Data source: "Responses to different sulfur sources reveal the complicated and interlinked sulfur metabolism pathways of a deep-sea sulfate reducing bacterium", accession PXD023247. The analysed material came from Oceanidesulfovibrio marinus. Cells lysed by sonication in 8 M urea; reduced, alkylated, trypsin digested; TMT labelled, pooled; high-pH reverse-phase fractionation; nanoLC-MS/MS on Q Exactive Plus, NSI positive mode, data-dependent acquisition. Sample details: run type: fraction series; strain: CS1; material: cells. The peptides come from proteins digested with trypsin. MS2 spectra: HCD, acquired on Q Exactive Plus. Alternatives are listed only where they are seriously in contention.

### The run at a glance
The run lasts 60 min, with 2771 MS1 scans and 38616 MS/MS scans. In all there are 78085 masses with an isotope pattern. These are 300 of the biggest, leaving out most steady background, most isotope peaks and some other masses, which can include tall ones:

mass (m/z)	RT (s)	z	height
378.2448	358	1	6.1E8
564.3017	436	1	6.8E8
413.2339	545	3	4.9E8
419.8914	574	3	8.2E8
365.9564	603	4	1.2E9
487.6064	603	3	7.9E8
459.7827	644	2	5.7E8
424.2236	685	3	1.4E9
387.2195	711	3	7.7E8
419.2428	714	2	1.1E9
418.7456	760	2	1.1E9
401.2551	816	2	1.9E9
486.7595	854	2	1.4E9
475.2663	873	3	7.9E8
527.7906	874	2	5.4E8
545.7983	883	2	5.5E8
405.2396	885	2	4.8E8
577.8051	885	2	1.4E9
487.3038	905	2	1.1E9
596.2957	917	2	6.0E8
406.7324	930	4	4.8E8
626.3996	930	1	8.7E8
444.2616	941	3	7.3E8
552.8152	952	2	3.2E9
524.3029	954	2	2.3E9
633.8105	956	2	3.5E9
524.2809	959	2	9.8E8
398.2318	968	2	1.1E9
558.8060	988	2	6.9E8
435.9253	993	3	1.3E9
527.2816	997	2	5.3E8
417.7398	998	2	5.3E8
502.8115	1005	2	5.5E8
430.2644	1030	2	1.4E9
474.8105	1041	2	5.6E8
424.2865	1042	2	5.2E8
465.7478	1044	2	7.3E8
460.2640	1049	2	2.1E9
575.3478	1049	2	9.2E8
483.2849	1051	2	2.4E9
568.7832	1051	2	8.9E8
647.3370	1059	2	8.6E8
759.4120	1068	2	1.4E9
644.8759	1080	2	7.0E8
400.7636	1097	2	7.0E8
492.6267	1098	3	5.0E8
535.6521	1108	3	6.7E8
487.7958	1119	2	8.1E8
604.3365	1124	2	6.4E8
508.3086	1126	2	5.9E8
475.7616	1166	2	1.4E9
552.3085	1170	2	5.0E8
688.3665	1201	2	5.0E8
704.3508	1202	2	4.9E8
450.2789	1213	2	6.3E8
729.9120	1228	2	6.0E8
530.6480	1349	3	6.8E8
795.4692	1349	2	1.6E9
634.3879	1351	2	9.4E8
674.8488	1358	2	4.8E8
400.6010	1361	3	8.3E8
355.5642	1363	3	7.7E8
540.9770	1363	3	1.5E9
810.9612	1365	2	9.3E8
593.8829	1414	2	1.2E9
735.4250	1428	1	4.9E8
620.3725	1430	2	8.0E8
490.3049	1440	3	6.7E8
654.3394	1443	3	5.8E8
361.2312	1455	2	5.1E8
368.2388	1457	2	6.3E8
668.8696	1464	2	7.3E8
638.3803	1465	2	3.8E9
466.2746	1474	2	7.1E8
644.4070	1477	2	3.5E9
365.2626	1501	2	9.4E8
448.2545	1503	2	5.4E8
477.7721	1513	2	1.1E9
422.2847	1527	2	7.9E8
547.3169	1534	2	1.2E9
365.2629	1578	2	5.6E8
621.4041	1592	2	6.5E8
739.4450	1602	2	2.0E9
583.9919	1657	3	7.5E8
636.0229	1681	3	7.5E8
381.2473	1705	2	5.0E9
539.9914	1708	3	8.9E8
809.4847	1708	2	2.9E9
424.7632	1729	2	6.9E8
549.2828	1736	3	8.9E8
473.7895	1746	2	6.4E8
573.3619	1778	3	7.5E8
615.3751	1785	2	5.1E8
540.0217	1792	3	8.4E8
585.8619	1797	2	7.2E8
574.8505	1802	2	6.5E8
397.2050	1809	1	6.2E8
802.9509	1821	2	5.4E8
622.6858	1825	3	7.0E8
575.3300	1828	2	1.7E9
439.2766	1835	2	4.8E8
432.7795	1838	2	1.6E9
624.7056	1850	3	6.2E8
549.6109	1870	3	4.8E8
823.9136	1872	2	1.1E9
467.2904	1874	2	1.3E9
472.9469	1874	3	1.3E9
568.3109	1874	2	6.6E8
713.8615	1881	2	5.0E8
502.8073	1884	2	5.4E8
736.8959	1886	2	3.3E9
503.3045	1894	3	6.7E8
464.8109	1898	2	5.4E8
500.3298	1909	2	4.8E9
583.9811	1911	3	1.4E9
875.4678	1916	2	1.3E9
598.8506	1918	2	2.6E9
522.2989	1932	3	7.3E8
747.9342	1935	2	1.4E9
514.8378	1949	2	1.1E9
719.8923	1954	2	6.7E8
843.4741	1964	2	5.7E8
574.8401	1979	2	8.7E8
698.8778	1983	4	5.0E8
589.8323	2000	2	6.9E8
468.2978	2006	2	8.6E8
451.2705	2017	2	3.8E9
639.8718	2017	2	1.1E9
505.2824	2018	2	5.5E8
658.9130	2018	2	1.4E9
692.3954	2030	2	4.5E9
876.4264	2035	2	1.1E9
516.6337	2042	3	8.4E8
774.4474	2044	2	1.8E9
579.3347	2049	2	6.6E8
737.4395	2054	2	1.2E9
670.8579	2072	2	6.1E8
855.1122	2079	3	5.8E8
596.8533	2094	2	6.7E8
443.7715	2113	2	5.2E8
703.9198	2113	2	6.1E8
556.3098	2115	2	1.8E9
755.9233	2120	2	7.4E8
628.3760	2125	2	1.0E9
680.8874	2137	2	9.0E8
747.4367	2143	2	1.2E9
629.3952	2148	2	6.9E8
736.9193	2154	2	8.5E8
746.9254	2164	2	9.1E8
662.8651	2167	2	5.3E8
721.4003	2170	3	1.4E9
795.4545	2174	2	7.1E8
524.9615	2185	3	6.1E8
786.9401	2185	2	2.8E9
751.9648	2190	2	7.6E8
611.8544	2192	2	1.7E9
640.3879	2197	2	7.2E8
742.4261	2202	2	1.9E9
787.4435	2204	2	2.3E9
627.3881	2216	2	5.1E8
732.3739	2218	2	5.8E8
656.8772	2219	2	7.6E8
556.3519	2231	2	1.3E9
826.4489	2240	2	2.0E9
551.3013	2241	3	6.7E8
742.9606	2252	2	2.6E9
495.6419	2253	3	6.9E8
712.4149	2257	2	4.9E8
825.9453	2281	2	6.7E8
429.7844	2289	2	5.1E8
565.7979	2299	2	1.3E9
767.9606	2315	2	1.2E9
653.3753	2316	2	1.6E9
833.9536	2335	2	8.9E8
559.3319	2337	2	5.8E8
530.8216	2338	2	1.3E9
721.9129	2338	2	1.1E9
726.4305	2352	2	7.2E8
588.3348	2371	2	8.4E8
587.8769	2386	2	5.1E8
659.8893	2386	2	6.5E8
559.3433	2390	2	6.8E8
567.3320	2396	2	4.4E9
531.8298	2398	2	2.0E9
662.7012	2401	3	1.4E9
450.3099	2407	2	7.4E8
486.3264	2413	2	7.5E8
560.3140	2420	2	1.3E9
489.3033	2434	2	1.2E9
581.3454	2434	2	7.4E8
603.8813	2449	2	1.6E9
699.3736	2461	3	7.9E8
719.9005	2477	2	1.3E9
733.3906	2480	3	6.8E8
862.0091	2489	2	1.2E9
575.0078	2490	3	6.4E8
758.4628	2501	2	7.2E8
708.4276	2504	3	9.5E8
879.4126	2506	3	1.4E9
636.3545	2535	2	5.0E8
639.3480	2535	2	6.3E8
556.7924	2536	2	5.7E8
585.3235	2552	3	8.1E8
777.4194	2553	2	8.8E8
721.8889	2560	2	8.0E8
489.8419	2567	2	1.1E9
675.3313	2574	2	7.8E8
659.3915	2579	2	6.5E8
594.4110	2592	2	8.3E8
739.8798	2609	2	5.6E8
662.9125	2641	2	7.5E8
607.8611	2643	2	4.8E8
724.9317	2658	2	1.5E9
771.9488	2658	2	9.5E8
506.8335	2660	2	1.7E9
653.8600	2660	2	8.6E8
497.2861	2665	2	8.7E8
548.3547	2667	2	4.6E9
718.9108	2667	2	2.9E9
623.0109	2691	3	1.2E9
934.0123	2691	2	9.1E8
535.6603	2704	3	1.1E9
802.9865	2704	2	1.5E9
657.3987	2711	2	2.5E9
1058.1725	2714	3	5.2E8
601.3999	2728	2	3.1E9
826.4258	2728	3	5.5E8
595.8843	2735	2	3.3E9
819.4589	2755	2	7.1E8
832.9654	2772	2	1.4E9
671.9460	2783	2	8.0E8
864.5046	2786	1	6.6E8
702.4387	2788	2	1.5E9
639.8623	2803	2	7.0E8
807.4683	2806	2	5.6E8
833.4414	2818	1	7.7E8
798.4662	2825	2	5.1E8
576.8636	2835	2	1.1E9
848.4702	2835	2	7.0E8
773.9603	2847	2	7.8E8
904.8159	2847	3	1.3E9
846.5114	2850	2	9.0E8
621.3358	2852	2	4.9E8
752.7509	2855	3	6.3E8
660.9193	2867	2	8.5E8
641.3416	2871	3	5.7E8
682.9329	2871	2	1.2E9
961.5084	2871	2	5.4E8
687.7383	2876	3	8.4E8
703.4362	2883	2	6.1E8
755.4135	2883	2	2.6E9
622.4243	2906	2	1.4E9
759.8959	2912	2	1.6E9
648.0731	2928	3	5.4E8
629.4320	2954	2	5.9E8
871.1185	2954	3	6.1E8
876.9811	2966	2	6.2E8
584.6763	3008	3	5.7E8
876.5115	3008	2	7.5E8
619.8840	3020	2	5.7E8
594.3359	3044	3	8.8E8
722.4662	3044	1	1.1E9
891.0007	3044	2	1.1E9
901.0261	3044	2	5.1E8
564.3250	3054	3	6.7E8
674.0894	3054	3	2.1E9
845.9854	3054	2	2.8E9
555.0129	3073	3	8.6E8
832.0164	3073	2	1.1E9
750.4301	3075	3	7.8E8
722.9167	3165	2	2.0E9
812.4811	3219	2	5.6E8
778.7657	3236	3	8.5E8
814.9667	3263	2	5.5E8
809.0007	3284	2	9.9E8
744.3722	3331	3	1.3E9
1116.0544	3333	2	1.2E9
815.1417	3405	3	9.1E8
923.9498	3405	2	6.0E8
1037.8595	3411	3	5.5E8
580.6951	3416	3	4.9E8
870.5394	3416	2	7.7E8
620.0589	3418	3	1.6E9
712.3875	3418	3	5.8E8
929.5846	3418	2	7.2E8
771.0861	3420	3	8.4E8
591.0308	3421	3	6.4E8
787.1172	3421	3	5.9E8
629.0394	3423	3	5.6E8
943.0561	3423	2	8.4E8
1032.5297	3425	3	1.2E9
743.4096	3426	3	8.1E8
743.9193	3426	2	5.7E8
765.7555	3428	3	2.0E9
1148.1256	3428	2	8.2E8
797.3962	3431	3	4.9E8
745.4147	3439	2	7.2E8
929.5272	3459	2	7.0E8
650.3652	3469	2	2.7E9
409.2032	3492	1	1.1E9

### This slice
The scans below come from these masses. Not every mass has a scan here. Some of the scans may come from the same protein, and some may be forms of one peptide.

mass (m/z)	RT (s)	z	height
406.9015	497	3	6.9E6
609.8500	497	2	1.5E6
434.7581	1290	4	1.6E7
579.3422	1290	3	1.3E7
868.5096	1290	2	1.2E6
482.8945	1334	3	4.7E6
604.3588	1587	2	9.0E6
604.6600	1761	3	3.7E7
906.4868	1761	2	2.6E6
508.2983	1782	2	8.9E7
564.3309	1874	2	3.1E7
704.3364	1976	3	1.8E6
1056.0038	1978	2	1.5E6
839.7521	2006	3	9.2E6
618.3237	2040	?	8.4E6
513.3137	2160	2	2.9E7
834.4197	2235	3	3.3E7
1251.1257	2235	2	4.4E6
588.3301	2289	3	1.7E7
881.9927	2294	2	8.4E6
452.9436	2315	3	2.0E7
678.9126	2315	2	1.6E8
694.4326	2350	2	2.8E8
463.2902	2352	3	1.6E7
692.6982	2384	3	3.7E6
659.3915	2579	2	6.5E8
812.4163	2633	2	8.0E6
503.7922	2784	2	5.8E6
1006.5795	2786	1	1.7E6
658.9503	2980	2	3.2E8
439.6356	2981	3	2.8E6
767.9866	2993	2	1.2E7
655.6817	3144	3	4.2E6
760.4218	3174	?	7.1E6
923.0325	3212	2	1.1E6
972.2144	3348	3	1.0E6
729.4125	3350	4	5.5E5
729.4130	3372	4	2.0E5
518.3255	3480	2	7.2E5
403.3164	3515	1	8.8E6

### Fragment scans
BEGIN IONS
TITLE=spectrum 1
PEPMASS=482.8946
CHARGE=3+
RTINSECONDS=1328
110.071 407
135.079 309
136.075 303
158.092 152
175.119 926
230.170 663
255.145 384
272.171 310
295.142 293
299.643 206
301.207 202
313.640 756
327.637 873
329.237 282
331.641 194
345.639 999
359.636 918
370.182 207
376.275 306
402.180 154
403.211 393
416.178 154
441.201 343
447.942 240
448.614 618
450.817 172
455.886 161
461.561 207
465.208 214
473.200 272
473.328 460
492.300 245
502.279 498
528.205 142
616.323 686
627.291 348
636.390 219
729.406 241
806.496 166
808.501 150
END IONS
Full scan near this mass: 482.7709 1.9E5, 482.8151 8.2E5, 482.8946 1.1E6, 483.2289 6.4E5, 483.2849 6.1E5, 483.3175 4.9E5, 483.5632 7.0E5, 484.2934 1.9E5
Call: unassigned

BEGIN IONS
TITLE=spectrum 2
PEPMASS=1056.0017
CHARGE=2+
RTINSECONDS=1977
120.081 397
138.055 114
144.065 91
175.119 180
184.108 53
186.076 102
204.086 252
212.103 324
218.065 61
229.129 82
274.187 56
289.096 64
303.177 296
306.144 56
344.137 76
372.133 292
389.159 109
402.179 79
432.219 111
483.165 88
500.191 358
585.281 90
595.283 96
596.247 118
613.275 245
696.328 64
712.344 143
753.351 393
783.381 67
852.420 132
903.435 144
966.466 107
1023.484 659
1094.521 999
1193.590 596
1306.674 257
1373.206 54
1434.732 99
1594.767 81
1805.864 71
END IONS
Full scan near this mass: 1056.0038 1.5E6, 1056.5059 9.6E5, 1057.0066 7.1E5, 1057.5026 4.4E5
Call: SAFPNC[Carbamidomethyl]QLVAGNVGTYEGAR (99%)
Protein: Inosine-5'-monophosphate dehydrogenase (guaB, A0A6P1ZEJ9)
Peak annotations: y1 = 175.12, y3 = 303.18, y4 = 432.22, y5 = 595.28, y6 = 696.33, y7 = 753.35, y8 = 852.42, y9 = 966.47, y10 = 1023.48, y11 = 1094.52, y12 = 1193.59, y13 = 1306.67, y14 = 1434.73, y15 = 1594.77, y17 = 1805.86, y17^2 = 903.44, b3 = 306.14, y2-NH3 = 229.13, int(PN-CO) = 184.11, int(PN) = 212.10, int(C[Carbamidomethyl]Q) = 289.10, int(PNC[Carbamidomethyl]) = 372.13, int(C[Carbamidomethyl]QL) = 402.18, int(PNC[Carbamidomethyl]Q) = 500.19, int(PNC[Carbamidomethyl]QL) = 613.28, int(PNC[Carbamidomethyl]QLV) = 712.34, immonium F = 120.08

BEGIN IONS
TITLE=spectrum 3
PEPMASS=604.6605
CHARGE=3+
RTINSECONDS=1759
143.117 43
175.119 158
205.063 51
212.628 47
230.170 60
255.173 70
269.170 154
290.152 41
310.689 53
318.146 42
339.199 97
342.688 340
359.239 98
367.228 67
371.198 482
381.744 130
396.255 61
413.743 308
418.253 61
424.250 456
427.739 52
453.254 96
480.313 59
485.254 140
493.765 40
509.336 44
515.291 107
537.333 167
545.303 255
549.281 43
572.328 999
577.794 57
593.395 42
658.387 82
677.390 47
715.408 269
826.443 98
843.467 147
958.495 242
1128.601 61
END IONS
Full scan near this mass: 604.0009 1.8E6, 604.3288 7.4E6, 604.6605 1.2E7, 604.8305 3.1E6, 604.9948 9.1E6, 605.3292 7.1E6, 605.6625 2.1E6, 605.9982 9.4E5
Call: [TMT6plex]-GHIM[Oxidation]GIDQGLGEAIR (99%)
Protein: Hemerythrin (DQK91_01060, A0A6P1ZL72)
Peak annotations: y1 = 175.12, y3 = 359.24, y5 = 545.30, y6 = 658.39, y7 = 715.41, y8 = 843.47, y9 = 958.50, y11 = 1128.60, b2 = 424.25, b2^2 = 212.63, b3 = 537.33, b3^2 = 269.17, b4^2 = 342.69, b5^2 = 371.20, b6^2 = 427.74, b7^2 = 485.25, b8^2 = 549.28, b9^2 = 577.79, y8-NH3 = 826.44, b5-CH4SO = 677.39, a2 = 396.26, a3 = 509.34, int(M[Oxidation]G) = 205.06, int(IM[Oxidation]G) = 318.15, tag ion = 230.17

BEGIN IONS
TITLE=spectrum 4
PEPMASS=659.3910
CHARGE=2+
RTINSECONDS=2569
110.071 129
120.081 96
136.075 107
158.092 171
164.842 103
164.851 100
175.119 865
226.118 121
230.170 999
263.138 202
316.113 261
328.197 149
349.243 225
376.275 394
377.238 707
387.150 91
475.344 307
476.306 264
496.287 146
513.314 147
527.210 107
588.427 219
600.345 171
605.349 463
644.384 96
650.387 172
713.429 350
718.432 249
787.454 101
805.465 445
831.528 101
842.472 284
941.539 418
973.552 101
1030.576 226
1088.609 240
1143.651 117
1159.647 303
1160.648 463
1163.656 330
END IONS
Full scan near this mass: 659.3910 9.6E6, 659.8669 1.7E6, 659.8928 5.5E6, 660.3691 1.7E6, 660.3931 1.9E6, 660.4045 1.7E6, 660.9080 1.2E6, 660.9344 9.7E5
Call: [TMT6plex]-FVEISPAGLR (99%)
Protein: Inosine-5'-monophosphate dehydrogenase (guaB, A0A6P1ZEJ9)
Peak annotations: y1 = 175.12, y5 = 513.31, y6 = 600.35, y7 = 713.43, y8 = 842.47, y9 = 941.54, b1 = 377.24, b2 = 476.31, b3 = 605.35, b4 = 718.43, b5 = 805.47, b7 = 973.55, b8 = 1030.58, b9 = 1143.65, y1-NH3 = 158.09, y3-NH3 = 328.20, y5-NH3 = 496.29, b5-H2O = 787.45, a1 = 349.24, prec-H2O^2 = 650.39, int(PAG) = 226.12, immonium F = 120.08, tag ion = 230.17

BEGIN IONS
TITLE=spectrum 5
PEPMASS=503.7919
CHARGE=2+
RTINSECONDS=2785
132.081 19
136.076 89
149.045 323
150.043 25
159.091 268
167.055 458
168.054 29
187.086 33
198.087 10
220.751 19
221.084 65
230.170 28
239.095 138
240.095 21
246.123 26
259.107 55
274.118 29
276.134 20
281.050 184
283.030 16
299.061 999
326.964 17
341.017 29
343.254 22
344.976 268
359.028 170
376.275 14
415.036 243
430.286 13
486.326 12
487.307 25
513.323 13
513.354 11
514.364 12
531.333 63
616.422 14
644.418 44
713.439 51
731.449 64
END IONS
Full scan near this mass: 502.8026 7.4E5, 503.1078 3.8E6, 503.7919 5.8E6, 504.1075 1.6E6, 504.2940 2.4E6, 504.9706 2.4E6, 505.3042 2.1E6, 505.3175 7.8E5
Call: [TMT6plex]-ISTISWA (85%)
Protein: O-antigen ligase family protein (E8L03_20210, A0ABX6NM21)
Peak annotations: y2 = 276.13, b1 = 343.25, b2 = 430.29, b3 = 531.33, b4 = 644.42, b5 = 731.45, b3-H2O = 513.32, b5-H2O = 713.44, a4 = 616.42, immonium W = 159.09, tag ion = 230.17

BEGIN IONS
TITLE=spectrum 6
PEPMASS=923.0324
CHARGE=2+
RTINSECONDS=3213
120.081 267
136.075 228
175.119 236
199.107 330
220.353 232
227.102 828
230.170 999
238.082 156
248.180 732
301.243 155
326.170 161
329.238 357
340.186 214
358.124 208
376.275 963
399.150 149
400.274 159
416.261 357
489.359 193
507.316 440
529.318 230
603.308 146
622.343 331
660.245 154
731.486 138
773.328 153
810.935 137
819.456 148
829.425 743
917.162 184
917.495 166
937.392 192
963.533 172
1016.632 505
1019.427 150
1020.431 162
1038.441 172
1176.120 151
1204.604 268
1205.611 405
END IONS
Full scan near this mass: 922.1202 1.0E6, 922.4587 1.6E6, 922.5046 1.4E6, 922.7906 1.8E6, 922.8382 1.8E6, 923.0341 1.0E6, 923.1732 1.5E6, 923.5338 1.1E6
Call: [TMT6plex]-VAEGGAN[Deamidated]WVELLK[TMT6plex] (98%)
Protein: DNA topoisomerase 1 (topA, A0ABX6NIU0)
Peak annotations: y1 = 376.28, y2 = 489.36, y4 = 731.49, y6 = 1016.63, b1 = 329.24, b2 = 400.27, b3 = 529.32, b7 = 829.43, a1 = 301.24, tag ion = 230.17

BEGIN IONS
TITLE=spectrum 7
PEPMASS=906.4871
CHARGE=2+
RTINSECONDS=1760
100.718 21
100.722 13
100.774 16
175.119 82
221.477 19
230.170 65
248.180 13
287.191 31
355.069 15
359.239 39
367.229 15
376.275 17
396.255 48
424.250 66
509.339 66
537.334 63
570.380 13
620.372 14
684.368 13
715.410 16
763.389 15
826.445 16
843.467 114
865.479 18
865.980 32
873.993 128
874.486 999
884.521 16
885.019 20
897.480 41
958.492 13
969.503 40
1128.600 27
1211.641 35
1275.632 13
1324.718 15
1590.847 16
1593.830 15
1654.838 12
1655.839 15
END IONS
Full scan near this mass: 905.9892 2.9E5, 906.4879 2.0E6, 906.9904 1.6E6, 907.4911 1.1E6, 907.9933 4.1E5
The same neutral mass as scan 3, at another charge and at about the same time. Recurring here: that scan's b2, b3, y1, y3, y7, y8, y9 and y11.
Call: [TMT6plex]-GHIM[Oxidation]GIDQGLGEAIR (99%)
Protein: Hemerythrin (DQK91_01060, A0A6P1ZL72)
Peak annotations: y1 = 175.12, y3 = 359.24, y7 = 715.41, y8 = 843.47, y9 = 958.49, y11 = 1128.60, y12 = 1275.63, y14^2 = 763.39, b1 = 287.19, b2 = 424.25, b3 = 537.33, b4 = 684.37, b7 = 969.50, y8-NH3 = 826.45, y12-CH4SO = 1211.64, y13-CH4SO = 1324.72, b4-CH4SO = 620.37, a2 = 396.26, a3 = 509.34, prec-CH4SO^2 = 874.49, prec-H2O^2 = 897.48, tag ion = 230.17

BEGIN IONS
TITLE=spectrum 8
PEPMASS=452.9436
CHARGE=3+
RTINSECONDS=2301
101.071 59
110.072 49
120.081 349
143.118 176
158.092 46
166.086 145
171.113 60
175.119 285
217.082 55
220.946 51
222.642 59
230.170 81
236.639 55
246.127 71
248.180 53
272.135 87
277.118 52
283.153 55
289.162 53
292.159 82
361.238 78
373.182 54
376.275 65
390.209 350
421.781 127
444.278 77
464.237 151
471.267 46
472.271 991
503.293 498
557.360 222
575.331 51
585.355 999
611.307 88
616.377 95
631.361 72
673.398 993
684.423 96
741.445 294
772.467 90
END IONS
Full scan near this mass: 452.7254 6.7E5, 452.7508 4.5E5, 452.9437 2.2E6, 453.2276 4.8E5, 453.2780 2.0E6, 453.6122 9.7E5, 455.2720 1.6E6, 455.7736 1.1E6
Call: [TMT6plex]-GGQLVGILTNR (99%)
Protein: Inosine-5'-monophosphate dehydrogenase (guaB, A0A6P1ZEJ9)
Peak annotations: y1 = 175.12, y2 = 289.16, y3 = 390.21, y4 = 503.29, y5 = 616.38, y6 = 673.40, y7 = 772.47, b3 = 472.27, b4 = 585.36, b5 = 684.42, b6 = 741.45, y1-NH3 = 158.09, y2-NH3 = 272.14, y3-NH3 = 373.18, a3 = 444.28, a4 = 557.36, int(GI-CO) = 143.12, int(GI) = 171.11, immonium Q = 101.07, tag ion = 230.17

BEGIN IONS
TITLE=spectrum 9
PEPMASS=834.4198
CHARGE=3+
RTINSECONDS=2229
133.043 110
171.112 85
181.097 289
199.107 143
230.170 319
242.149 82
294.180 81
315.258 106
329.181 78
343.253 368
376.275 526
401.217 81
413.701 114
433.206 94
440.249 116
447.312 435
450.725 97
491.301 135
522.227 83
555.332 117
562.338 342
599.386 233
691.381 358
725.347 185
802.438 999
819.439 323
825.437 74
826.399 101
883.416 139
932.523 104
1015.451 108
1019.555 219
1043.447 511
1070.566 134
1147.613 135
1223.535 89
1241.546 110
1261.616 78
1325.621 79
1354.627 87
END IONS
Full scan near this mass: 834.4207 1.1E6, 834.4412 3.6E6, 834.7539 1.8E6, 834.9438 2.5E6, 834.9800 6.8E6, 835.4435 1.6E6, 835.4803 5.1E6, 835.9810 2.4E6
Call: [TMT6plex]-SGMGYTGC[Carbamidomethyl]PTIQSLQEDAK[TMT6plex] (99%)
Protein: Inosine-5'-monophosphate dehydrogenase (guaB, A0A6P1ZEJ9)
Peak annotations: y1 = 376.28, y2 = 447.31, y3 = 562.34, y4 = 691.38, y5 = 819.44, y6 = 932.52, y7 = 1019.56, y8 = 1147.61, b5 = 725.35, b6 = 826.40, b7 = 883.42, b8 = 1043.45, b10 = 1241.55, b11 = 1354.63, y5-H2O^2 = 401.22, b10-H2O = 1223.54, a8 = 1015.45, int(PT-CO) = 171.11, int(PT-H2O) = 181.10, int(PT) = 199.11, int(IQ) = 242.15, int(IQS) = 329.18, int(PTIQ) = 440.25, immonium C(cam) = 133.04, tag ion = 230.17

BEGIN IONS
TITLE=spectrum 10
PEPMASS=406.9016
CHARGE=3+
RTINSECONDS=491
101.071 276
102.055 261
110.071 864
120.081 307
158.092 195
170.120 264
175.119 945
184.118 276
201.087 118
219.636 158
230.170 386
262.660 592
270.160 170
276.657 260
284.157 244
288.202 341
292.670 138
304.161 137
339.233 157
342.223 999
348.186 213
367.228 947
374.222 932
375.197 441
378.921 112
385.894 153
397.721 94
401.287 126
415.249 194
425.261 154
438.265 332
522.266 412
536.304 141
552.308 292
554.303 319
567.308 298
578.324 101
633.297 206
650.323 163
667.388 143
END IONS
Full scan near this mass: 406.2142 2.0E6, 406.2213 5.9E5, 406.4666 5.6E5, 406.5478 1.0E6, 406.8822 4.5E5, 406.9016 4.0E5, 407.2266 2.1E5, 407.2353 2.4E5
Call: [TMT6plex]-QGHIEIHR (99%)
Protein: FxsA family protein (DQK91_14890, A0A6P1ZGG8)
Peak annotations: y1 = 175.12, y3 = 425.26, y4 = 554.30, y5 = 667.39, b2 = 415.25, b3 = 552.31, b3^2 = 276.66, b5^2 = 397.72, y1-NH3 = 158.09, immonium Q = 101.07, immonium E = 102.06, immonium H = 110.07, tag ion = 230.17
Likely co-fragmented peptide: [TMT6plex]-HAEQFAER (3+), giving y2 = 304.16, y3 = 375.20, b2 = 438.27, y4 = 522.27, b3 = 567.31, y5 = 650.32

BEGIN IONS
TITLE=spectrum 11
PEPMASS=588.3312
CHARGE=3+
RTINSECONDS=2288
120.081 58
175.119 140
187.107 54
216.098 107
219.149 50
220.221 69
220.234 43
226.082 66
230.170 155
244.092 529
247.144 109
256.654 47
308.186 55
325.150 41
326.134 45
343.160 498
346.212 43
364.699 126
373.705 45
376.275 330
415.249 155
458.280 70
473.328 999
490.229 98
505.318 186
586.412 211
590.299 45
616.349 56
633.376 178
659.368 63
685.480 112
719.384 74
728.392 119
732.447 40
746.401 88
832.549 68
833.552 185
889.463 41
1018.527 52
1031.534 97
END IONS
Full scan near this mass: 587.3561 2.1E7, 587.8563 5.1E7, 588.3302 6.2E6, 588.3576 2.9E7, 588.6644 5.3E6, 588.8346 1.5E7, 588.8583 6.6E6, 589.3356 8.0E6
Call: [TMT6plex]-ANPFSVADVQEK[TMT6plex] (99%)
Protein: DNA topoisomerase 1 (topA, A0ABX6NIU0)
Peak annotations: y1 = 376.28, y2 = 505.32, y3 = 633.38, y4 = 732.45, b2 = 415.25, b4 = 659.37, b5 = 746.40, b8 = 1031.53, y3-NH3 = 616.35, y3-H2O^2 = 308.19, b5-H2O = 728.39, int(DVQ) = 343.16, immonium F = 120.08, tag ion = 230.17

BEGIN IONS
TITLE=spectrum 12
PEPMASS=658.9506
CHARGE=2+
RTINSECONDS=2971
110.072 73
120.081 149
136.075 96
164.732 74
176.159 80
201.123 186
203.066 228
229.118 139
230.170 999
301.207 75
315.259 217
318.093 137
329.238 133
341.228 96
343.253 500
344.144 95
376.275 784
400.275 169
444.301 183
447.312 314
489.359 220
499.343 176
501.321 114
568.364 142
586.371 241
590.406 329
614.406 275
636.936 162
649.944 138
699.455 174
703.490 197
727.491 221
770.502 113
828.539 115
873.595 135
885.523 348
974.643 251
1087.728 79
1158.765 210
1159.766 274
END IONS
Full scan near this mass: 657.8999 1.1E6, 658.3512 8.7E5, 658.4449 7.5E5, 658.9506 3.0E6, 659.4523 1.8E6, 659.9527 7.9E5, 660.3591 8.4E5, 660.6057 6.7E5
Call: [TMT6plex]-LTGLITIK[TMT6plex] (99%)
Protein: Inosine-5'-monophosphate dehydrogenase (guaB, A0A6P1ZEJ9)
Peak annotations: y1 = 376.28, y2 = 489.36, y3 = 590.41, y4 = 703.49, y6 = 873.60, y7 = 974.64, b1 = 343.25, b2 = 444.30, b3 = 501.32, b4 = 614.41, b5 = 727.49, b6 = 828.54, y5-NH3^2 = 400.28, a1 = 315.26, prec-H2O^2 = 649.94, tag ion = 230.17

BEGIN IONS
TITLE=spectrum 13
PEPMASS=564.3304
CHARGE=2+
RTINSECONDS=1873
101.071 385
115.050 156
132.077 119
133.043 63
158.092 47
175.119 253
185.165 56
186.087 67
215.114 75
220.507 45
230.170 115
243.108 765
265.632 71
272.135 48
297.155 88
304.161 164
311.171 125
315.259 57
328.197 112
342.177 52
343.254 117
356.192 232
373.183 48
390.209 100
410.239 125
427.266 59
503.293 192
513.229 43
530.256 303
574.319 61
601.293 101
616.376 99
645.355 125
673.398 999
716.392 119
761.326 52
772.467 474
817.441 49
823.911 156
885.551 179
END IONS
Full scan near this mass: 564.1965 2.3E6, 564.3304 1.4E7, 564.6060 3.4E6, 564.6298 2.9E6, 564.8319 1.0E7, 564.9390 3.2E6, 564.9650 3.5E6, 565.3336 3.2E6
Against scan 8, the neutral mass is about 229.16 Da lighter. Shared peaks include that scan's y1, y3, y4, y5, y6 and y7. Moved by the same mass: that scan's b3 to 243.11, b4 to 356.19.
Call: GGQLVGILTNR (99%)
Protein: Inosine-5'-monophosphate dehydrogenase (guaB, A0A6P1ZEJ9)
Peak annotations: y1 = 175.12, y3 = 390.21, y4 = 503.29, y5 = 616.38, y6 = 673.40, y7 = 772.47, y8 = 885.55, b2 = 115.05, b3 = 243.11, b4 = 356.19, y1-NH3 = 158.09, y2-NH3 = 272.14, y3-NH3 = 373.18, y6-H2O^2 = 328.20, a3 = 215.11, int(GQ) = 186.09, immonium Q = 101.07

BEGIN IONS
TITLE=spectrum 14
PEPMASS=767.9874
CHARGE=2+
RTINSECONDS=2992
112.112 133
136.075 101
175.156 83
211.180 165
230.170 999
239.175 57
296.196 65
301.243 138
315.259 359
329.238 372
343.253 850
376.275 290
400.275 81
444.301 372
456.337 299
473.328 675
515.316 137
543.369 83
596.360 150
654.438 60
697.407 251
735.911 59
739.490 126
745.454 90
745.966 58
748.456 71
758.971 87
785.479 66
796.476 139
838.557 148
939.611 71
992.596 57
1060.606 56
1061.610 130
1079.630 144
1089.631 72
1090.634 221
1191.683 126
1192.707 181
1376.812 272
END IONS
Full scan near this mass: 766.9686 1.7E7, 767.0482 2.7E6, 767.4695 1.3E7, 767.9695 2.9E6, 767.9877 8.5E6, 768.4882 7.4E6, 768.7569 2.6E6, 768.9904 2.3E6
Call: [TMT6plex]-ILDRLVGYK[TMT6plex] (30%)
Protein: DNA topoisomerase 1 (topA, A0ABX6NIU0), if the peptide is right
Peak annotations: y1 = 376.28, y3 = 596.36, y7 = 1079.63, b1 = 343.25, b2 = 456.34, b6 = 939.61, a1 = 315.26, a3 = 543.37, immonium Y = 136.08, tag ion = 230.17
Likely co-fragmented peptide: [TMT6plex]-ITPLMFQPK[TMT6plex] (2+), giving b2 = 444.30, y2 = 473.33, b4 = 654.44, y4 = 748.46, b5 = 785.48, b7 = 1060.61, y7 = 1089.63

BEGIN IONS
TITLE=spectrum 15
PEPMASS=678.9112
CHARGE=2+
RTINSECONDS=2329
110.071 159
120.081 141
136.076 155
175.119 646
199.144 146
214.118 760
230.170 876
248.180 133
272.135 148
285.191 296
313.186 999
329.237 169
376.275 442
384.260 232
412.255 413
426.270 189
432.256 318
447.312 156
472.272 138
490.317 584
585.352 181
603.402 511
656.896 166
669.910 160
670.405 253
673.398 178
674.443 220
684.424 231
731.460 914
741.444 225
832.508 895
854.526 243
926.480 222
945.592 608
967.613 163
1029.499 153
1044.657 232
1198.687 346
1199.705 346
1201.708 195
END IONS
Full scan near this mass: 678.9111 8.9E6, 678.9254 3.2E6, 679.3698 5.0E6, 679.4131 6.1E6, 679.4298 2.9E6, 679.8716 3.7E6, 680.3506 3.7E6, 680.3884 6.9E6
Same neutral mass as scan 8, at another charge and at about the same time. Recurring here: that scan's b3, b4, b5, b6, y1 and y6.
Call: [TMT6plex]-GGQLVGILTNR (99%)
Protein: Inosine-5'-monophosphate dehydrogenase (guaB, A0A6P1ZEJ9)
Peak annotations: y1 = 175.12, y6 = 673.40, b3 = 472.27, b4 = 585.35, b5 = 684.42, b6 = 741.44, b7 = 854.53, b8 = 967.61, y2-NH3 = 272.14, prec-H2O^2 = 669.91, tag ion = 230.17, prec-H2O^2 iso1 = 670.41

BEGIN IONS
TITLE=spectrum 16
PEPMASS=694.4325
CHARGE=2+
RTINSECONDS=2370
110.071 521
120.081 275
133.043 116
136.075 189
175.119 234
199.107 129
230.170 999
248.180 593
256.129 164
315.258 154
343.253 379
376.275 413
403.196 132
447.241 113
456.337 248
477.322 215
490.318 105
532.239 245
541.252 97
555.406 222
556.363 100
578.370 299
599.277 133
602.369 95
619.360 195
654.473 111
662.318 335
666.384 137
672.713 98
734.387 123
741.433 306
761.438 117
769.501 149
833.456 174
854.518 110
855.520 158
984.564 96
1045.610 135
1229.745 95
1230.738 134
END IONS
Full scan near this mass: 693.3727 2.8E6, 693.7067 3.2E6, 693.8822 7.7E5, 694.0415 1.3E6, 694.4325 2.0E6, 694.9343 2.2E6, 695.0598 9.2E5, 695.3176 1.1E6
Call: [TMT6plex]-LLVVDEGGK[TMT6plex] (99%)
Protein: Inosine-5'-monophosphate dehydrogenase (guaB, A0A6P1ZEJ9)
Peak annotations: y1 = 376.28, y3 = 490.32, y4 = 619.36, y5 = 734.39, y6 = 833.46, y8 = 1045.61, b1 = 343.25, b2 = 456.34, b3 = 555.41, b4 = 654.47, b5 = 769.50, a1 = 315.26, tag ion = 230.17

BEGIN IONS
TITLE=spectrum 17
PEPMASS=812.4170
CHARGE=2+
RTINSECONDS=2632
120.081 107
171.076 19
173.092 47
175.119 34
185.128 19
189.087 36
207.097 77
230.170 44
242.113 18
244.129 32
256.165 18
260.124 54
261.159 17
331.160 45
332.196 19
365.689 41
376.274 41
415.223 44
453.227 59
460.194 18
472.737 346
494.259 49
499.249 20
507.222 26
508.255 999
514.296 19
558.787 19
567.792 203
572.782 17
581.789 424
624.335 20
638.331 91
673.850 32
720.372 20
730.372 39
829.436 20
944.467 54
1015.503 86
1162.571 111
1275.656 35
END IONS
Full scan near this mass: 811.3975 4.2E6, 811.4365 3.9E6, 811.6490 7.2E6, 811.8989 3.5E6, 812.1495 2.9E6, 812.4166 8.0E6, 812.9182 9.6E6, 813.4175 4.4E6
Call: [TMT6plex]-FHSEVDAFIAATS (99%)
Protein: Alpha/beta fold hydrolase (E8L03_13300, A0ABX6NHZ4)
Peak annotations: y2 = 207.10, b2 = 514.30, b4 = 730.37, b5 = 829.44, b6 = 944.47, b6^2 = 472.74, b7 = 1015.50, b7^2 = 508.26, b8 = 1162.57, b8^2 = 581.79, b9 = 1275.66, b9^2 = 638.33, b10^2 = 673.85, y2-H2O = 189.09, y3-H2O = 260.12, y4-H2O = 331.16, b7-H2O^2 = 499.25, b8-H2O^2 = 572.78, int(AT) = 173.09, int(IA) = 185.13, int(AAT) = 244.13, int(IAA) = 256.17, int(FI) = 261.16, int(AFI) = 332.20, immonium F = 120.08, tag ion = 230.17

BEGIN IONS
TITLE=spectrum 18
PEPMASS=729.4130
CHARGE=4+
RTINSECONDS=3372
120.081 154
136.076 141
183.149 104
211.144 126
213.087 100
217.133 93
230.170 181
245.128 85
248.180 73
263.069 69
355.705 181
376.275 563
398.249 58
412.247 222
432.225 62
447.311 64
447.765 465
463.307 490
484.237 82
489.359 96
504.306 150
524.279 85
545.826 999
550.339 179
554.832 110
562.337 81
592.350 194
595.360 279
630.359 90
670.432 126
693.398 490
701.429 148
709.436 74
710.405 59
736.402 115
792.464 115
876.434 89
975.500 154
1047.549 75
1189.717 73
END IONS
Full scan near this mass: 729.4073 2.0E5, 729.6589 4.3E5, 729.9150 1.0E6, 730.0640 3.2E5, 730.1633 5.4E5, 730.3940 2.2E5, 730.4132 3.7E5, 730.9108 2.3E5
Call: [TMT6plex]-LTHEIALTVPLLSAAM[Oxidation]DTVTESK[TMT6plex] (99%)
Protein: Inosine-5'-monophosphate dehydrogenase (guaB, A0A6P1ZEJ9)
Peak annotations: y1 = 376.28, y2 = 463.31, y3 = 592.35, y4 = 693.40, y5 = 792.46, b4 = 710.41, b4^2 = 355.71, b5^2 = 412.25, b6^2 = 447.77, b7^2 = 504.31, b8^2 = 554.83, b11^2 = 709.44, b8-H2O^2 = 545.83, b9-H2O = 1189.72, b9-H2O^2 = 595.36, int(PL-CO) = 183.15, int(PL) = 211.14, int(M[Oxidation]D) = 263.07, tag ion = 230.17

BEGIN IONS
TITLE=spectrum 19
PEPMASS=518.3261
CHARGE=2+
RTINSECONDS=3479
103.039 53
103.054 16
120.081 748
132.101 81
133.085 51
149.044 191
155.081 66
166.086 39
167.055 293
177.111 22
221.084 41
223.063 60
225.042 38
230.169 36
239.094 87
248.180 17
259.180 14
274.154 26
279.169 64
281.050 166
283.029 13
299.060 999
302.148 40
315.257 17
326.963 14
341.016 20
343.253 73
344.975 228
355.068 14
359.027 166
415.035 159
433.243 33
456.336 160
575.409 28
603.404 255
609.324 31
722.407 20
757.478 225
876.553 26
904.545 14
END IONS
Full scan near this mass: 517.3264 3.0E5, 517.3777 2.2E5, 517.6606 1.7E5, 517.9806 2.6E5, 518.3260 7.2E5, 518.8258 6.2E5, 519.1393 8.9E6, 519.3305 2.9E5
Call: [TMT6plex]-LLFPGFL (95%)
Protein: DNA topoisomerase 1 (topA, A0ABX6NIU0)
Peak annotations: y1 = 132.10, y2 = 279.17, y4 = 433.24, b1 = 343.25, b2 = 456.34, b3 = 603.40, b5 = 757.48, b6 = 904.55, a1 = 315.26, a3 = 575.41, a6 = 876.55, int(FPG) = 302.15, immonium F = 120.08, tag ion = 230.17

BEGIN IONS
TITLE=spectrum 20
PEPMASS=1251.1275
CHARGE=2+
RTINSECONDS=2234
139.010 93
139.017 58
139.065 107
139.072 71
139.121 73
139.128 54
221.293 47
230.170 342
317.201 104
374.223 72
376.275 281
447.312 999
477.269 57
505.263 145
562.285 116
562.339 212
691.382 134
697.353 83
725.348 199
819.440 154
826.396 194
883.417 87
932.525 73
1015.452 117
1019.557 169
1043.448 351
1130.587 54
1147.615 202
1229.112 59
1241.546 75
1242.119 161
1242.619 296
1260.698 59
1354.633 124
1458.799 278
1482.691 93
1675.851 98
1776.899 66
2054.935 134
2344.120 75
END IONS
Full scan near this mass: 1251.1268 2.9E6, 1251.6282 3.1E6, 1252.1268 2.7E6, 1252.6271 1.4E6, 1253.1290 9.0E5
Same neutral mass as scan 9, at another charge and at about the same time. The peaks in common include scan 9's y1, y2, y3, y4, y5, y6, y7 and y8.
Call: [TMT6plex]-SGMGYTGC[Carbamidomethyl]PTIQSLQEDAK[TMT6plex] (99%)
Protein: Inosine-5'-monophosphate dehydrogenase (guaB, A0A6P1ZEJ9)
Peak annotations: y1 = 376.28, y2 = 447.31, y3 = 562.34, y4 = 691.38, y5 = 819.44, y6 = 932.53, y7 = 1019.56, y8 = 1147.62, y9 = 1260.70, y11 = 1458.80, y13 = 1675.85, y14 = 1776.90, b1 = 317.20, b2 = 374.22, b3 = 505.26, b4 = 562.29, b5 = 725.35, b6 = 826.40, b7 = 883.42, b8 = 1043.45, b10 = 1241.55, b11 = 1354.63, b12 = 1482.69, b17 = 2054.94, y8-NH3 = 1130.59, a3 = 477.27, a5 = 697.35, a8 = 1015.45, prec-H2O^2 = 1242.12, prec-NH3^2 = 1242.62, tag ion = 230.17

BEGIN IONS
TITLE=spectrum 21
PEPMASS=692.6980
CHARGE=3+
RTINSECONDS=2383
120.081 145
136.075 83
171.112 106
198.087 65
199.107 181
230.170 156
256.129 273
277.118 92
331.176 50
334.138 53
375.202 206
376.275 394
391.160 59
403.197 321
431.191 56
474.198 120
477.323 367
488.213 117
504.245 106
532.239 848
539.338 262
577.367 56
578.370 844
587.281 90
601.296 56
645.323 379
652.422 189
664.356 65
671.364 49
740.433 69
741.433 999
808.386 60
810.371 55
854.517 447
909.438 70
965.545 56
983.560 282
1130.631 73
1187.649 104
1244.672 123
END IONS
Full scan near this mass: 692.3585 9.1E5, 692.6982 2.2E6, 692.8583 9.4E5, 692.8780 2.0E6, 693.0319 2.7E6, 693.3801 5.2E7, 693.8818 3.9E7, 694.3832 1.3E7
Call: [TMT6plex]-M[Oxidation]NSMTVDGETILYK[TMT6plex] (45%) or [TMT6plex]-MNSM[Oxidation]TVDGETILYK[TMT6plex] (45%)
The site of the modification is ambiguous.
Protein: Alpha/beta fold hydrolase (E8L03_13300, A0ABX6NHZ4)
Peak annotations under the best match: y1 = 376.28, y2 = 539.34, y3 = 652.42, b5 = 810.37, b6 = 909.44, b4-CH4SO = 645.32, prec-CH4SO^3 = 671.36, immonium Y = 136.08, tag ion = 230.17

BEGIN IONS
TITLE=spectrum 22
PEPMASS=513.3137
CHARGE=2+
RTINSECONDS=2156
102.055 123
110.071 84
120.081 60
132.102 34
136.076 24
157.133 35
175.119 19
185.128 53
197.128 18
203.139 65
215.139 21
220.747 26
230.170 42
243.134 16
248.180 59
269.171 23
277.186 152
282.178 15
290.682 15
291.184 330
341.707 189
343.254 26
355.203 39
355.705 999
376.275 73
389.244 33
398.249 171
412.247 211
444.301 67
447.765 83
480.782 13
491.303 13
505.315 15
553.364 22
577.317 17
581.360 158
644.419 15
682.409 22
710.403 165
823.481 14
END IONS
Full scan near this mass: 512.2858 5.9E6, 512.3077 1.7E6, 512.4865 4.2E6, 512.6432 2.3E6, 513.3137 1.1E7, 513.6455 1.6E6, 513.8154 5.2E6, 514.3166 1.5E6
Compared with scan 18, this peptide measures about 1889.01 Da lighter. Shared peaks include that scan's b4, b4^2, b5^2 and b6^2.
Call: [TMT6plex]-LTHEIAL (99%)
Protein: Inosine-5'-monophosphate dehydrogenase (guaB, A0A6P1ZEJ9)
Peak annotations: y1 = 132.10, y2 = 203.14, b1 = 343.25, b2 = 444.30, b3 = 581.36, b4 = 710.40, b4^2 = 355.71, b5 = 823.48, b5^2 = 412.25, b6^2 = 447.77, y2-H2O = 185.13, a3 = 553.36, a4 = 682.41, int(EI-CO) = 215.14, int(EI) = 243.13, immonium E = 102.06, immonium H = 110.07, tag ion = 230.17

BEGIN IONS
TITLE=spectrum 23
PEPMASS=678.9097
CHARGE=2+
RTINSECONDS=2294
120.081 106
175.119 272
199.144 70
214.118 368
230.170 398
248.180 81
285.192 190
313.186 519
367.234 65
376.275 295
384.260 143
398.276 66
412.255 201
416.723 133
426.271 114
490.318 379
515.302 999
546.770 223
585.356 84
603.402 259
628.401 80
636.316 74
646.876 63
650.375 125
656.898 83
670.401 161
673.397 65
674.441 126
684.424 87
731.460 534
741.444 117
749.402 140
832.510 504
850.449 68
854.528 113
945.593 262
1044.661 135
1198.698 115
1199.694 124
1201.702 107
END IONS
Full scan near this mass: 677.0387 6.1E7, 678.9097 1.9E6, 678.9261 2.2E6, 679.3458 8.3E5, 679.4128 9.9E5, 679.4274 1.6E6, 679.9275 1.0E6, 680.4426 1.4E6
Same precursor as scan 15. Recurring here: that scan's b4, b5, b6, b7, y1 and y6.
Call: [TMT6plex]-GGQLVGILTNR (90%)
Protein: Inosine-5'-monophosphate dehydrogenase (guaB, A0A6P1ZEJ9)
Peak annotations: y1 = 175.12, y6 = 673.40, b4 = 585.36, b5 = 684.42, b6 = 741.44, b7 = 854.53, prec-NH3^2 = 670.40, tag ion = 230.17

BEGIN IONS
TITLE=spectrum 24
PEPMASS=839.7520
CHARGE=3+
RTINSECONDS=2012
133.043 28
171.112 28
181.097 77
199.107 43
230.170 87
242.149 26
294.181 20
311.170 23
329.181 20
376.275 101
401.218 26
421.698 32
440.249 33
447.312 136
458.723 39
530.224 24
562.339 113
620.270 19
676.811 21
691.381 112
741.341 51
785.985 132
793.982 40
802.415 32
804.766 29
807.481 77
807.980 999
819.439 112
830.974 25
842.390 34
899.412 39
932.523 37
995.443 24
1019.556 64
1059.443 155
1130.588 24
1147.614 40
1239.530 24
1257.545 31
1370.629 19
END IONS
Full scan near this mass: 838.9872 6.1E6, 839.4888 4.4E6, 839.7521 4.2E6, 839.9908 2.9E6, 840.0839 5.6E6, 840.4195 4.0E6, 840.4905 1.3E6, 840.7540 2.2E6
Relative to scan 20, this peptide measures about 15.99 Da heavier. Recurring here: that scan's y1, y2, y3, y4, y5, y6, y7 and y8. Moved by the same mass: that scan's b5 to 741.34, b6 to 842.39, b7 to 899.41, b8 to 1059.44, b10 to 1257.55.
Call: [TMT6plex]-SGM[Oxidation]GYTGC[Carbamidomethyl]PTIQSLQEDAK[TMT6plex] (99%)
Protein: Inosine-5'-monophosphate dehydrogenase (guaB, A0A6P1ZEJ9)
Peak annotations: y1 = 376.28, y2 = 447.31, y3 = 562.34, y4 = 691.38, y5 = 819.44, y6 = 932.52, y7 = 1019.56, y8 = 1147.61, b5 = 741.34, b6 = 842.39, b7 = 899.41, b8 = 1059.44, b10 = 1257.55, b11 = 1370.63, y5-NH3 = 802.42, y5-H2O^2 = 401.22, y8-NH3 = 1130.59, b8-CH4SO = 995.44, b10-H2O = 1239.53, int(IQS-H2O) = 311.17, int(IQS) = 329.18, int(PTIQ) = 440.25, immonium C(cam) = 133.04, tag ion = 230.17

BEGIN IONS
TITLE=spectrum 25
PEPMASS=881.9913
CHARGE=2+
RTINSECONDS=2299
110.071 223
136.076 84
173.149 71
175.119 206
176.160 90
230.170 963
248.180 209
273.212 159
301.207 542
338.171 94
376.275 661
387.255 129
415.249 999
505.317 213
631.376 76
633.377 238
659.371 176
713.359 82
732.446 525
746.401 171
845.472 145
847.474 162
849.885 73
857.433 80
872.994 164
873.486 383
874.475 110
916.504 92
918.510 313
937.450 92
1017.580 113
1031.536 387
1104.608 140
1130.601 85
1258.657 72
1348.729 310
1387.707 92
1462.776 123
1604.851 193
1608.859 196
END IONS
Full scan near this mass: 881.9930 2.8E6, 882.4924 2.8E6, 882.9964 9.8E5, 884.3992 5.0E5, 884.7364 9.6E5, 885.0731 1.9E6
Same neutral mass as scan 11, at another charge and at about the same time. Recurring here: scan 11's b2, b4, b5, b8, y1, y2, y3 and y4.
Call: [TMT6plex]-ANPFSVADVQEK[TMT6plex] (99%)
Protein: DNA topoisomerase 1 (topA, A0ABX6NIU0)
Peak annotations: y1 = 376.28, y2 = 505.32, y3 = 633.38, y4 = 732.45, y5 = 847.47, y6 = 918.51, y7 = 1017.58, y8 = 1104.61, y10 = 1348.73, y11 = 1462.78, b1 = 301.21, b2 = 415.25, b4 = 659.37, b5 = 746.40, b6 = 845.47, b7 = 916.50, b8 = 1031.54, b9 = 1130.60, b10 = 1258.66, b11 = 1387.71, a1 = 273.21, a2 = 387.26, a4 = 631.38, tag ion = 230.17

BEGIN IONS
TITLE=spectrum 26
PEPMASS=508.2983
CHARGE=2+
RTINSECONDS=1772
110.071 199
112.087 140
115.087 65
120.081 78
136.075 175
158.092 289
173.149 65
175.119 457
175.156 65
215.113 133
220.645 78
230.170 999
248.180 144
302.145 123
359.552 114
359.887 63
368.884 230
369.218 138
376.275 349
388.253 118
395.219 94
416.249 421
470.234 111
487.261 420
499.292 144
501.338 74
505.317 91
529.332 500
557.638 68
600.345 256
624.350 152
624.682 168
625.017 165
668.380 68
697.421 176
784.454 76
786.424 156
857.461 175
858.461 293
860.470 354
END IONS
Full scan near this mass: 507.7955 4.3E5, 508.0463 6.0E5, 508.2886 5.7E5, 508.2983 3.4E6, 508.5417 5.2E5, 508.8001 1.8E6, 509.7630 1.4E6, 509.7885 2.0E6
Call: [TMT6plex]-WLPASGR (99%)
Protein: GyrI-like domain-containing protein (E8L03_16795, A0ABX6NKB6)
Peak annotations: y1 = 175.12, y5 = 487.26, y6 = 600.35, b1 = 416.25, b2 = 529.33, b4 = 697.42, b5 = 784.45, y1-NH3 = 158.09, y2-NH3 = 215.11, y3-NH3 = 302.15, y5-NH3 = 470.23, a1 = 388.25, a2 = 501.34, prec-H2O^2 = 499.29, immonium R-NH3 = 112.09, tag ion = 230.17

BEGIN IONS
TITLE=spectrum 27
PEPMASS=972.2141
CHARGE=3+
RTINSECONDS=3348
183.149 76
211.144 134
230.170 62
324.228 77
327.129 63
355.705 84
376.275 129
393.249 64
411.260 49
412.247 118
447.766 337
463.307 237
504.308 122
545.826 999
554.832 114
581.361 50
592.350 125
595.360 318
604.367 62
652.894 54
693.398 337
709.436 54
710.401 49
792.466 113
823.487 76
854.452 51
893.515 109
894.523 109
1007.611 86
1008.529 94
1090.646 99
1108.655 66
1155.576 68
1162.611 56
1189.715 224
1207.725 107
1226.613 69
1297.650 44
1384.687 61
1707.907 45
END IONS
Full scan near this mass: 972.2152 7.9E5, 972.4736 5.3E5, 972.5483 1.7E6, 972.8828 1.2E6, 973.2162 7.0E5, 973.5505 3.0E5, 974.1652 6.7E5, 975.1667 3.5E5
Same neutral mass as scan 18, in a different charge state and at about the same time. The peaks in common include scan 18's b7^2, b8^2, b11^2, y1, y2, y3, y4 and y5.
Call: [TMT6plex]-LTHEIALTVPLLSAAM[Oxidation]DTVTESK[TMT6plex] (99%)
Protein: Inosine-5'-monophosphate dehydrogenase (guaB, A0A6P1ZEJ9)
Peak annotations: y1 = 376.28, y2 = 463.31, y3 = 592.35, y4 = 693.40, y5 = 792.47, y6 = 893.52, y8 = 1155.58, y9 = 1226.61, y10 = 1297.65, y11 = 1384.69, y14 = 1707.91, y14^2 = 854.45, b3 = 581.36, b4 = 710.40, b4^2 = 355.71, b5 = 823.49, b5^2 = 412.25, b6 = 894.52, b6^2 = 447.77, b7 = 1007.61, b7^2 = 504.31, b8 = 1108.66, b8^2 = 554.83, b9 = 1207.73, b9^2 = 604.37, b10^2 = 652.89, b11^2 = 709.44, y9-CH4SO = 1162.61, b8-H2O = 1090.65, b8-H2O^2 = 545.83, b9-H2O = 1189.72, b9-H2O^2 = 595.36, int(PL-CO) = 183.15, int(PL) = 211.14, int(PLL) = 324.23, int(LTVP) = 411.26, tag ion = 230.17

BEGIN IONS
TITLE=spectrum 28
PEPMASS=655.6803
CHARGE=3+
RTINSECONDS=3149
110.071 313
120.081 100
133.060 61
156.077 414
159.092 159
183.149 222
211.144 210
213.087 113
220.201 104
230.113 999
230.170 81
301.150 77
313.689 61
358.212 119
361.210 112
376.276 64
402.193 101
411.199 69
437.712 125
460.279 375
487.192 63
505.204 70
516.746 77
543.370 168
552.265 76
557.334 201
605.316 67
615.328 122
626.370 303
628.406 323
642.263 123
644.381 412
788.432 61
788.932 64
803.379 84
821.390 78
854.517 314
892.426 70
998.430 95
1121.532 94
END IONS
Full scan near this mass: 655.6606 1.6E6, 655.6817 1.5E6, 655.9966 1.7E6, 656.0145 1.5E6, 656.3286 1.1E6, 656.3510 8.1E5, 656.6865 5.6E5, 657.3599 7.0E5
Call: [TMT6plex]-DVLSPIINELHDYAH (99%)
Protein: Hemerythrin (DQK91_01060, A0A6P1ZL72)
Peak annotations: y1 = 156.08, y4 = 505.20, y5 = 642.26, y8 = 998.43, b4 = 644.38, b6 = 854.52, b12^2 = 788.43, y4-H2O = 487.19, b4-H2O = 626.37, immonium H = 110.07, tag ion = 230.17, b12^2 iso1 = 788.93

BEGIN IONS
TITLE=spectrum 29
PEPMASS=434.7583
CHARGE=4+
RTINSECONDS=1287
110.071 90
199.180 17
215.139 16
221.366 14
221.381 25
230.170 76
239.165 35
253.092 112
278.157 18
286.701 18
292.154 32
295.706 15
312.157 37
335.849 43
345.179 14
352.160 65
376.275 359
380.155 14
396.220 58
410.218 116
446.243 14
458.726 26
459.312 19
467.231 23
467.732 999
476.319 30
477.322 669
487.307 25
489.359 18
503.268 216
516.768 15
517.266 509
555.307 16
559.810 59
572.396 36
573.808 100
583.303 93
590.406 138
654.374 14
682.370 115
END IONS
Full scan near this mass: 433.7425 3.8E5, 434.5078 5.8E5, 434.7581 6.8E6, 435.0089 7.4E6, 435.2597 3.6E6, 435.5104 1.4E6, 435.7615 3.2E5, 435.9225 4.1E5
Call: [TMT6plex]-ESHVHDVIITK[TMT6plex] (99%)
Protein: Inosine-5'-monophosphate dehydrogenase (guaB, A0A6P1ZEJ9)
Peak annotations: y1 = 376.28, y2 = 477.32, y2^2 = 239.17, y3 = 590.41, y3^2 = 295.71, b2 = 446.24, b3 = 583.30, b3^2 = 292.15, b4 = 682.37, b5^2 = 410.22, b6^2 = 467.73, b6^3 = 312.16, b7^2 = 517.27, b7^3 = 345.18, b8^2 = 573.81, y2-H2O = 459.31, y3-H2O = 572.40, y3-H2O^2 = 286.70, b6-H2O^2 = 458.73, a3 = 555.31, a4 = 654.37, int(IT) = 215.14, int(HD) = 253.09, int(VHD) = 352.16, immonium H = 110.07, tag ion = 230.17

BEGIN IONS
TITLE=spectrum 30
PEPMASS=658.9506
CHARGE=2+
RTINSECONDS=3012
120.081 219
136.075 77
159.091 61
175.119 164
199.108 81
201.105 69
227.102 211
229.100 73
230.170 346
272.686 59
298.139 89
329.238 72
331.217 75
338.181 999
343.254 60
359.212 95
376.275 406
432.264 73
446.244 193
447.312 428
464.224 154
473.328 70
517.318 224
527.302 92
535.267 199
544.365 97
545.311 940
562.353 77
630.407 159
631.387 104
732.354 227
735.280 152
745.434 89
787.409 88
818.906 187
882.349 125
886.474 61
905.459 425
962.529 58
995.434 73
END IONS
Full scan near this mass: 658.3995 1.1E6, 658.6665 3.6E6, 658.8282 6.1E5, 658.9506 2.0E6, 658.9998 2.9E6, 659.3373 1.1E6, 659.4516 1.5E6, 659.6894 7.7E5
Call: [TMT6plex]-LTGLITIK[TMT6plex] (90%)
Protein: Inosine-5'-monophosphate dehydrogenase (guaB, A0A6P1ZEJ9)
Peak annotations: y1 = 376.28, b1 = 343.25, a3 = 473.33, tag ion = 230.17

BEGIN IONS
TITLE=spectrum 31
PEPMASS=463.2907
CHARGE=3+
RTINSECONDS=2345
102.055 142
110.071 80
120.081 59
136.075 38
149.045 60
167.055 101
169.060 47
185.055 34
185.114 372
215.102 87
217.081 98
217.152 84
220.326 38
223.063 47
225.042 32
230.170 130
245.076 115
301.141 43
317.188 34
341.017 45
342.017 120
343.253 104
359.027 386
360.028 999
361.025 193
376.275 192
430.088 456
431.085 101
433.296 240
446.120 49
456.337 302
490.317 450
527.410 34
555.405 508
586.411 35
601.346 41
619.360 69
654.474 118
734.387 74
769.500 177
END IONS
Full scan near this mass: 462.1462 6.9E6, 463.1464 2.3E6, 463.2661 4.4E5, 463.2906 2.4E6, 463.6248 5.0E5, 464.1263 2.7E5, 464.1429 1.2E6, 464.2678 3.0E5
Same neutral mass as scan 16, at another charge and at about the same time. The peaks in common include scan 16's b2, b3, b4, b5, y1, y3, y4 and y5.
Call: [TMT6plex]-LLVVDEGGK[TMT6plex] (99%)
Protein: Inosine-5'-monophosphate dehydrogenase (guaB, A0A6P1ZEJ9)
Peak annotations: y1 = 376.28, y2 = 433.30, y2^2 = 217.15, y3 = 490.32, y4 = 619.36, y5 = 734.39, b1 = 343.25, b2 = 456.34, b3 = 555.41, b4 = 654.47, b5 = 769.50, y4-H2O = 601.35, a3 = 527.41, immonium E = 102.06, tag ion = 230.17

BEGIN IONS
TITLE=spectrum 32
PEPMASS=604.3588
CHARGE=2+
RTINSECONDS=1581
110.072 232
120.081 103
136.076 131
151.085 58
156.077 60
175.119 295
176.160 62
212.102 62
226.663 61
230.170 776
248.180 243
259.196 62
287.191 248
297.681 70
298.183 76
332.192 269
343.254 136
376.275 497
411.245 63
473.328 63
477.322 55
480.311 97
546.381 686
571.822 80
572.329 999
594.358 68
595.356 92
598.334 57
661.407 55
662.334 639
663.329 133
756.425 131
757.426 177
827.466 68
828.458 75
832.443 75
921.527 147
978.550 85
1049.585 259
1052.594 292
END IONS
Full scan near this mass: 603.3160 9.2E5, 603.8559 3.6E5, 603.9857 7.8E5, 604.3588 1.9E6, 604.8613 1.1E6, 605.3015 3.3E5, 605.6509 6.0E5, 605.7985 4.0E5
Call: [TMT6plex]-GPYDGLK[TMT6plex] (90%)
Protein: GyrI-like domain-containing protein (E8L03_16795, A0ABX6NKB6)
Peak annotations: y1 = 376.28, y3 = 546.38, y4 = 661.41, y6 = 921.53, b1 = 287.19, b4 = 662.33, b6 = 832.44, a1 = 259.20, prec-H2O^2 = 595.36, immonium Y = 136.08, tag ion = 230.17

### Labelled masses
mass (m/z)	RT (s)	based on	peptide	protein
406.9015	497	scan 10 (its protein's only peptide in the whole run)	[TMT6plex]-QGHIEIHR	FxsA family protein (A0A6P1ZGG8) (rests on one peptide)
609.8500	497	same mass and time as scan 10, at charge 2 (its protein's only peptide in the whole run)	[TMT6plex]-QGHIEIHR	FxsA family protein (A0A6P1ZGG8) (rests on one peptide)
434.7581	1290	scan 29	[TMT6plex]-ESHVHDVIITK[TMT6plex]	guaB
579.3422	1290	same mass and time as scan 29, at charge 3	[TMT6plex]-ESHVHDVIITK[TMT6plex]	guaB
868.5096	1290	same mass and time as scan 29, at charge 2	[TMT6plex]-ESHVHDVIITK[TMT6plex]	guaB
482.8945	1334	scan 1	unassigned	-
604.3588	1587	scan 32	[TMT6plex]-GPYDGLK[TMT6plex]	GyrI-like domain-containing protein (A0ABX6NKB6)
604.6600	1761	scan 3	[TMT6plex]-GHIM[Oxidation]GIDQGLGEAIR	Hemerythrin (A0A6P1ZL72)
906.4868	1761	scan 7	[TMT6plex]-GHIM[Oxidation]GIDQGLGEAIR	Hemerythrin (A0A6P1ZL72)
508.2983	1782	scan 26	[TMT6plex]-WLPASGR	GyrI-like domain-containing protein (A0ABX6NKB6)
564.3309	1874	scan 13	GGQLVGILTNR	guaB
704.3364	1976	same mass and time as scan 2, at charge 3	SAFPNC[Carbamidomethyl]QLVAGNVGTYEGAR	guaB
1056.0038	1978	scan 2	SAFPNC[Carbamidomethyl]QLVAGNVGTYEGAR	guaB
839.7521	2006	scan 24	[TMT6plex]-SGM[Oxidation]GYTGC[Carbamidomethyl]PTIQSLQEDAK[TMT6plex]	guaB
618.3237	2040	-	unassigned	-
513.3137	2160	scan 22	[TMT6plex]-LTHEIAL	guaB
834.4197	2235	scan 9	[TMT6plex]-SGMGYTGC[Carbamidomethyl]PTIQSLQEDAK[TMT6plex]	guaB
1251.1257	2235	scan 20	[TMT6plex]-SGMGYTGC[Carbamidomethyl]PTIQSLQEDAK[TMT6plex]	guaB
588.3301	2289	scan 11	[TMT6plex]-ANPFSVADVQEK[TMT6plex]	topA
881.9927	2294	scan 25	[TMT6plex]-ANPFSVADVQEK[TMT6plex]	topA
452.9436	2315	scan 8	[TMT6plex]-GGQLVGILTNR	guaB
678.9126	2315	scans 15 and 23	[TMT6plex]-GGQLVGILTNR	guaB
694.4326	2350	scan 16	[TMT6plex]-LLVVDEGGK[TMT6plex]	guaB
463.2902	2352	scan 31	[TMT6plex]-LLVVDEGGK[TMT6plex]	guaB
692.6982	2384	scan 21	[TMT6plex]-M[Oxidation]NSMTVDGETILYK[TMT6plex] (site uncertain)	Alpha/beta fold hydrolase (A0ABX6NHZ4)
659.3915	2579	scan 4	[TMT6plex]-FVEISPAGLR	guaB
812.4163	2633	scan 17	[TMT6plex]-FHSEVDAFIAATS	Alpha/beta fold hydrolase (A0ABX6NHZ4)
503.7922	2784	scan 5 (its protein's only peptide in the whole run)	[TMT6plex]-ISTISWA	O-antigen ligase family protein (A0ABX6NM21) (rests on one peptide)
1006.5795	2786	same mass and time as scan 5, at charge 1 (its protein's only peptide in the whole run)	[TMT6plex]-ISTISWA	O-antigen ligase family protein (A0ABX6NM21) (rests on one peptide)
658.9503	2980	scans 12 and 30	[TMT6plex]-LTGLITIK[TMT6plex]	guaB
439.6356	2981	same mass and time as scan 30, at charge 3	[TMT6plex]-LTGLITIK[TMT6plex]	guaB
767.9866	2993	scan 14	[TMT6plex]-ILDRLVGYK[TMT6plex] (only a guess)	topA, if the peptide is right
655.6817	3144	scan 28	[TMT6plex]-DVLSPIINELHDYAH	Hemerythrin (A0A6P1ZL72)
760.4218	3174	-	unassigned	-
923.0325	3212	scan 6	[TMT6plex]-VAEGGAN[Deamidated]WVELLK[TMT6plex]	topA
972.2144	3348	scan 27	[TMT6plex]-LTHEIALTVPLLSAAM[Oxidation]DTVTESK[TMT6plex]	guaB
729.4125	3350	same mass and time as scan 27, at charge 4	[TMT6plex]-LTHEIALTVPLLSAAM[Oxidation]DTVTESK[TMT6plex]	guaB
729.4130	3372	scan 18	[TMT6plex]-LTHEIALTVPLLSAAM[Oxidation]DTVTESK[TMT6plex]	guaB
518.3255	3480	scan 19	[TMT6plex]-LLFPGFL	topA
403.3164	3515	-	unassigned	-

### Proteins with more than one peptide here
- Scans 2, 4, 8, 9, 12, 13, 15, 16, 18, 20, 22, 23, 24, 27, 29, 30 and 31: 9 peptides of Inosine-5'-monophosphate dehydrogenase (guaB, A0A6P1ZEJ9). These scans cover residues 34-56, 126-136, 181-197, 264-283 and 440-479 of its 489 residues.
- Scans 3, 7 and 28: 2 peptides of Hemerythrin (DQK91_01060, A0A6P1ZL72). These scans cover residues 42-56 and 119-133 of its 139 residues.
- Scans 6, 11, 19 and 25: 3 peptides of DNA topoisomerase 1 (topA, A0ABX6NIU0). These scans cover residues 239-250, 415-421 and 537-549 of its 757 residues. Scan 14 may belong here too.
- Scans 17 and 21: 2 peptides of Alpha/beta fold hydrolase (E8L03_13300, A0ABX6NHZ4). These scans cover residues 1-14 and 252-264 of its 264 residues.
- Scans 26 and 32: 2 peptides of GyrI-like domain-containing protein (E8L03_16795, A0ABX6NKB6). These scans cover residues 99-105 and 115-121 of its 153 residues.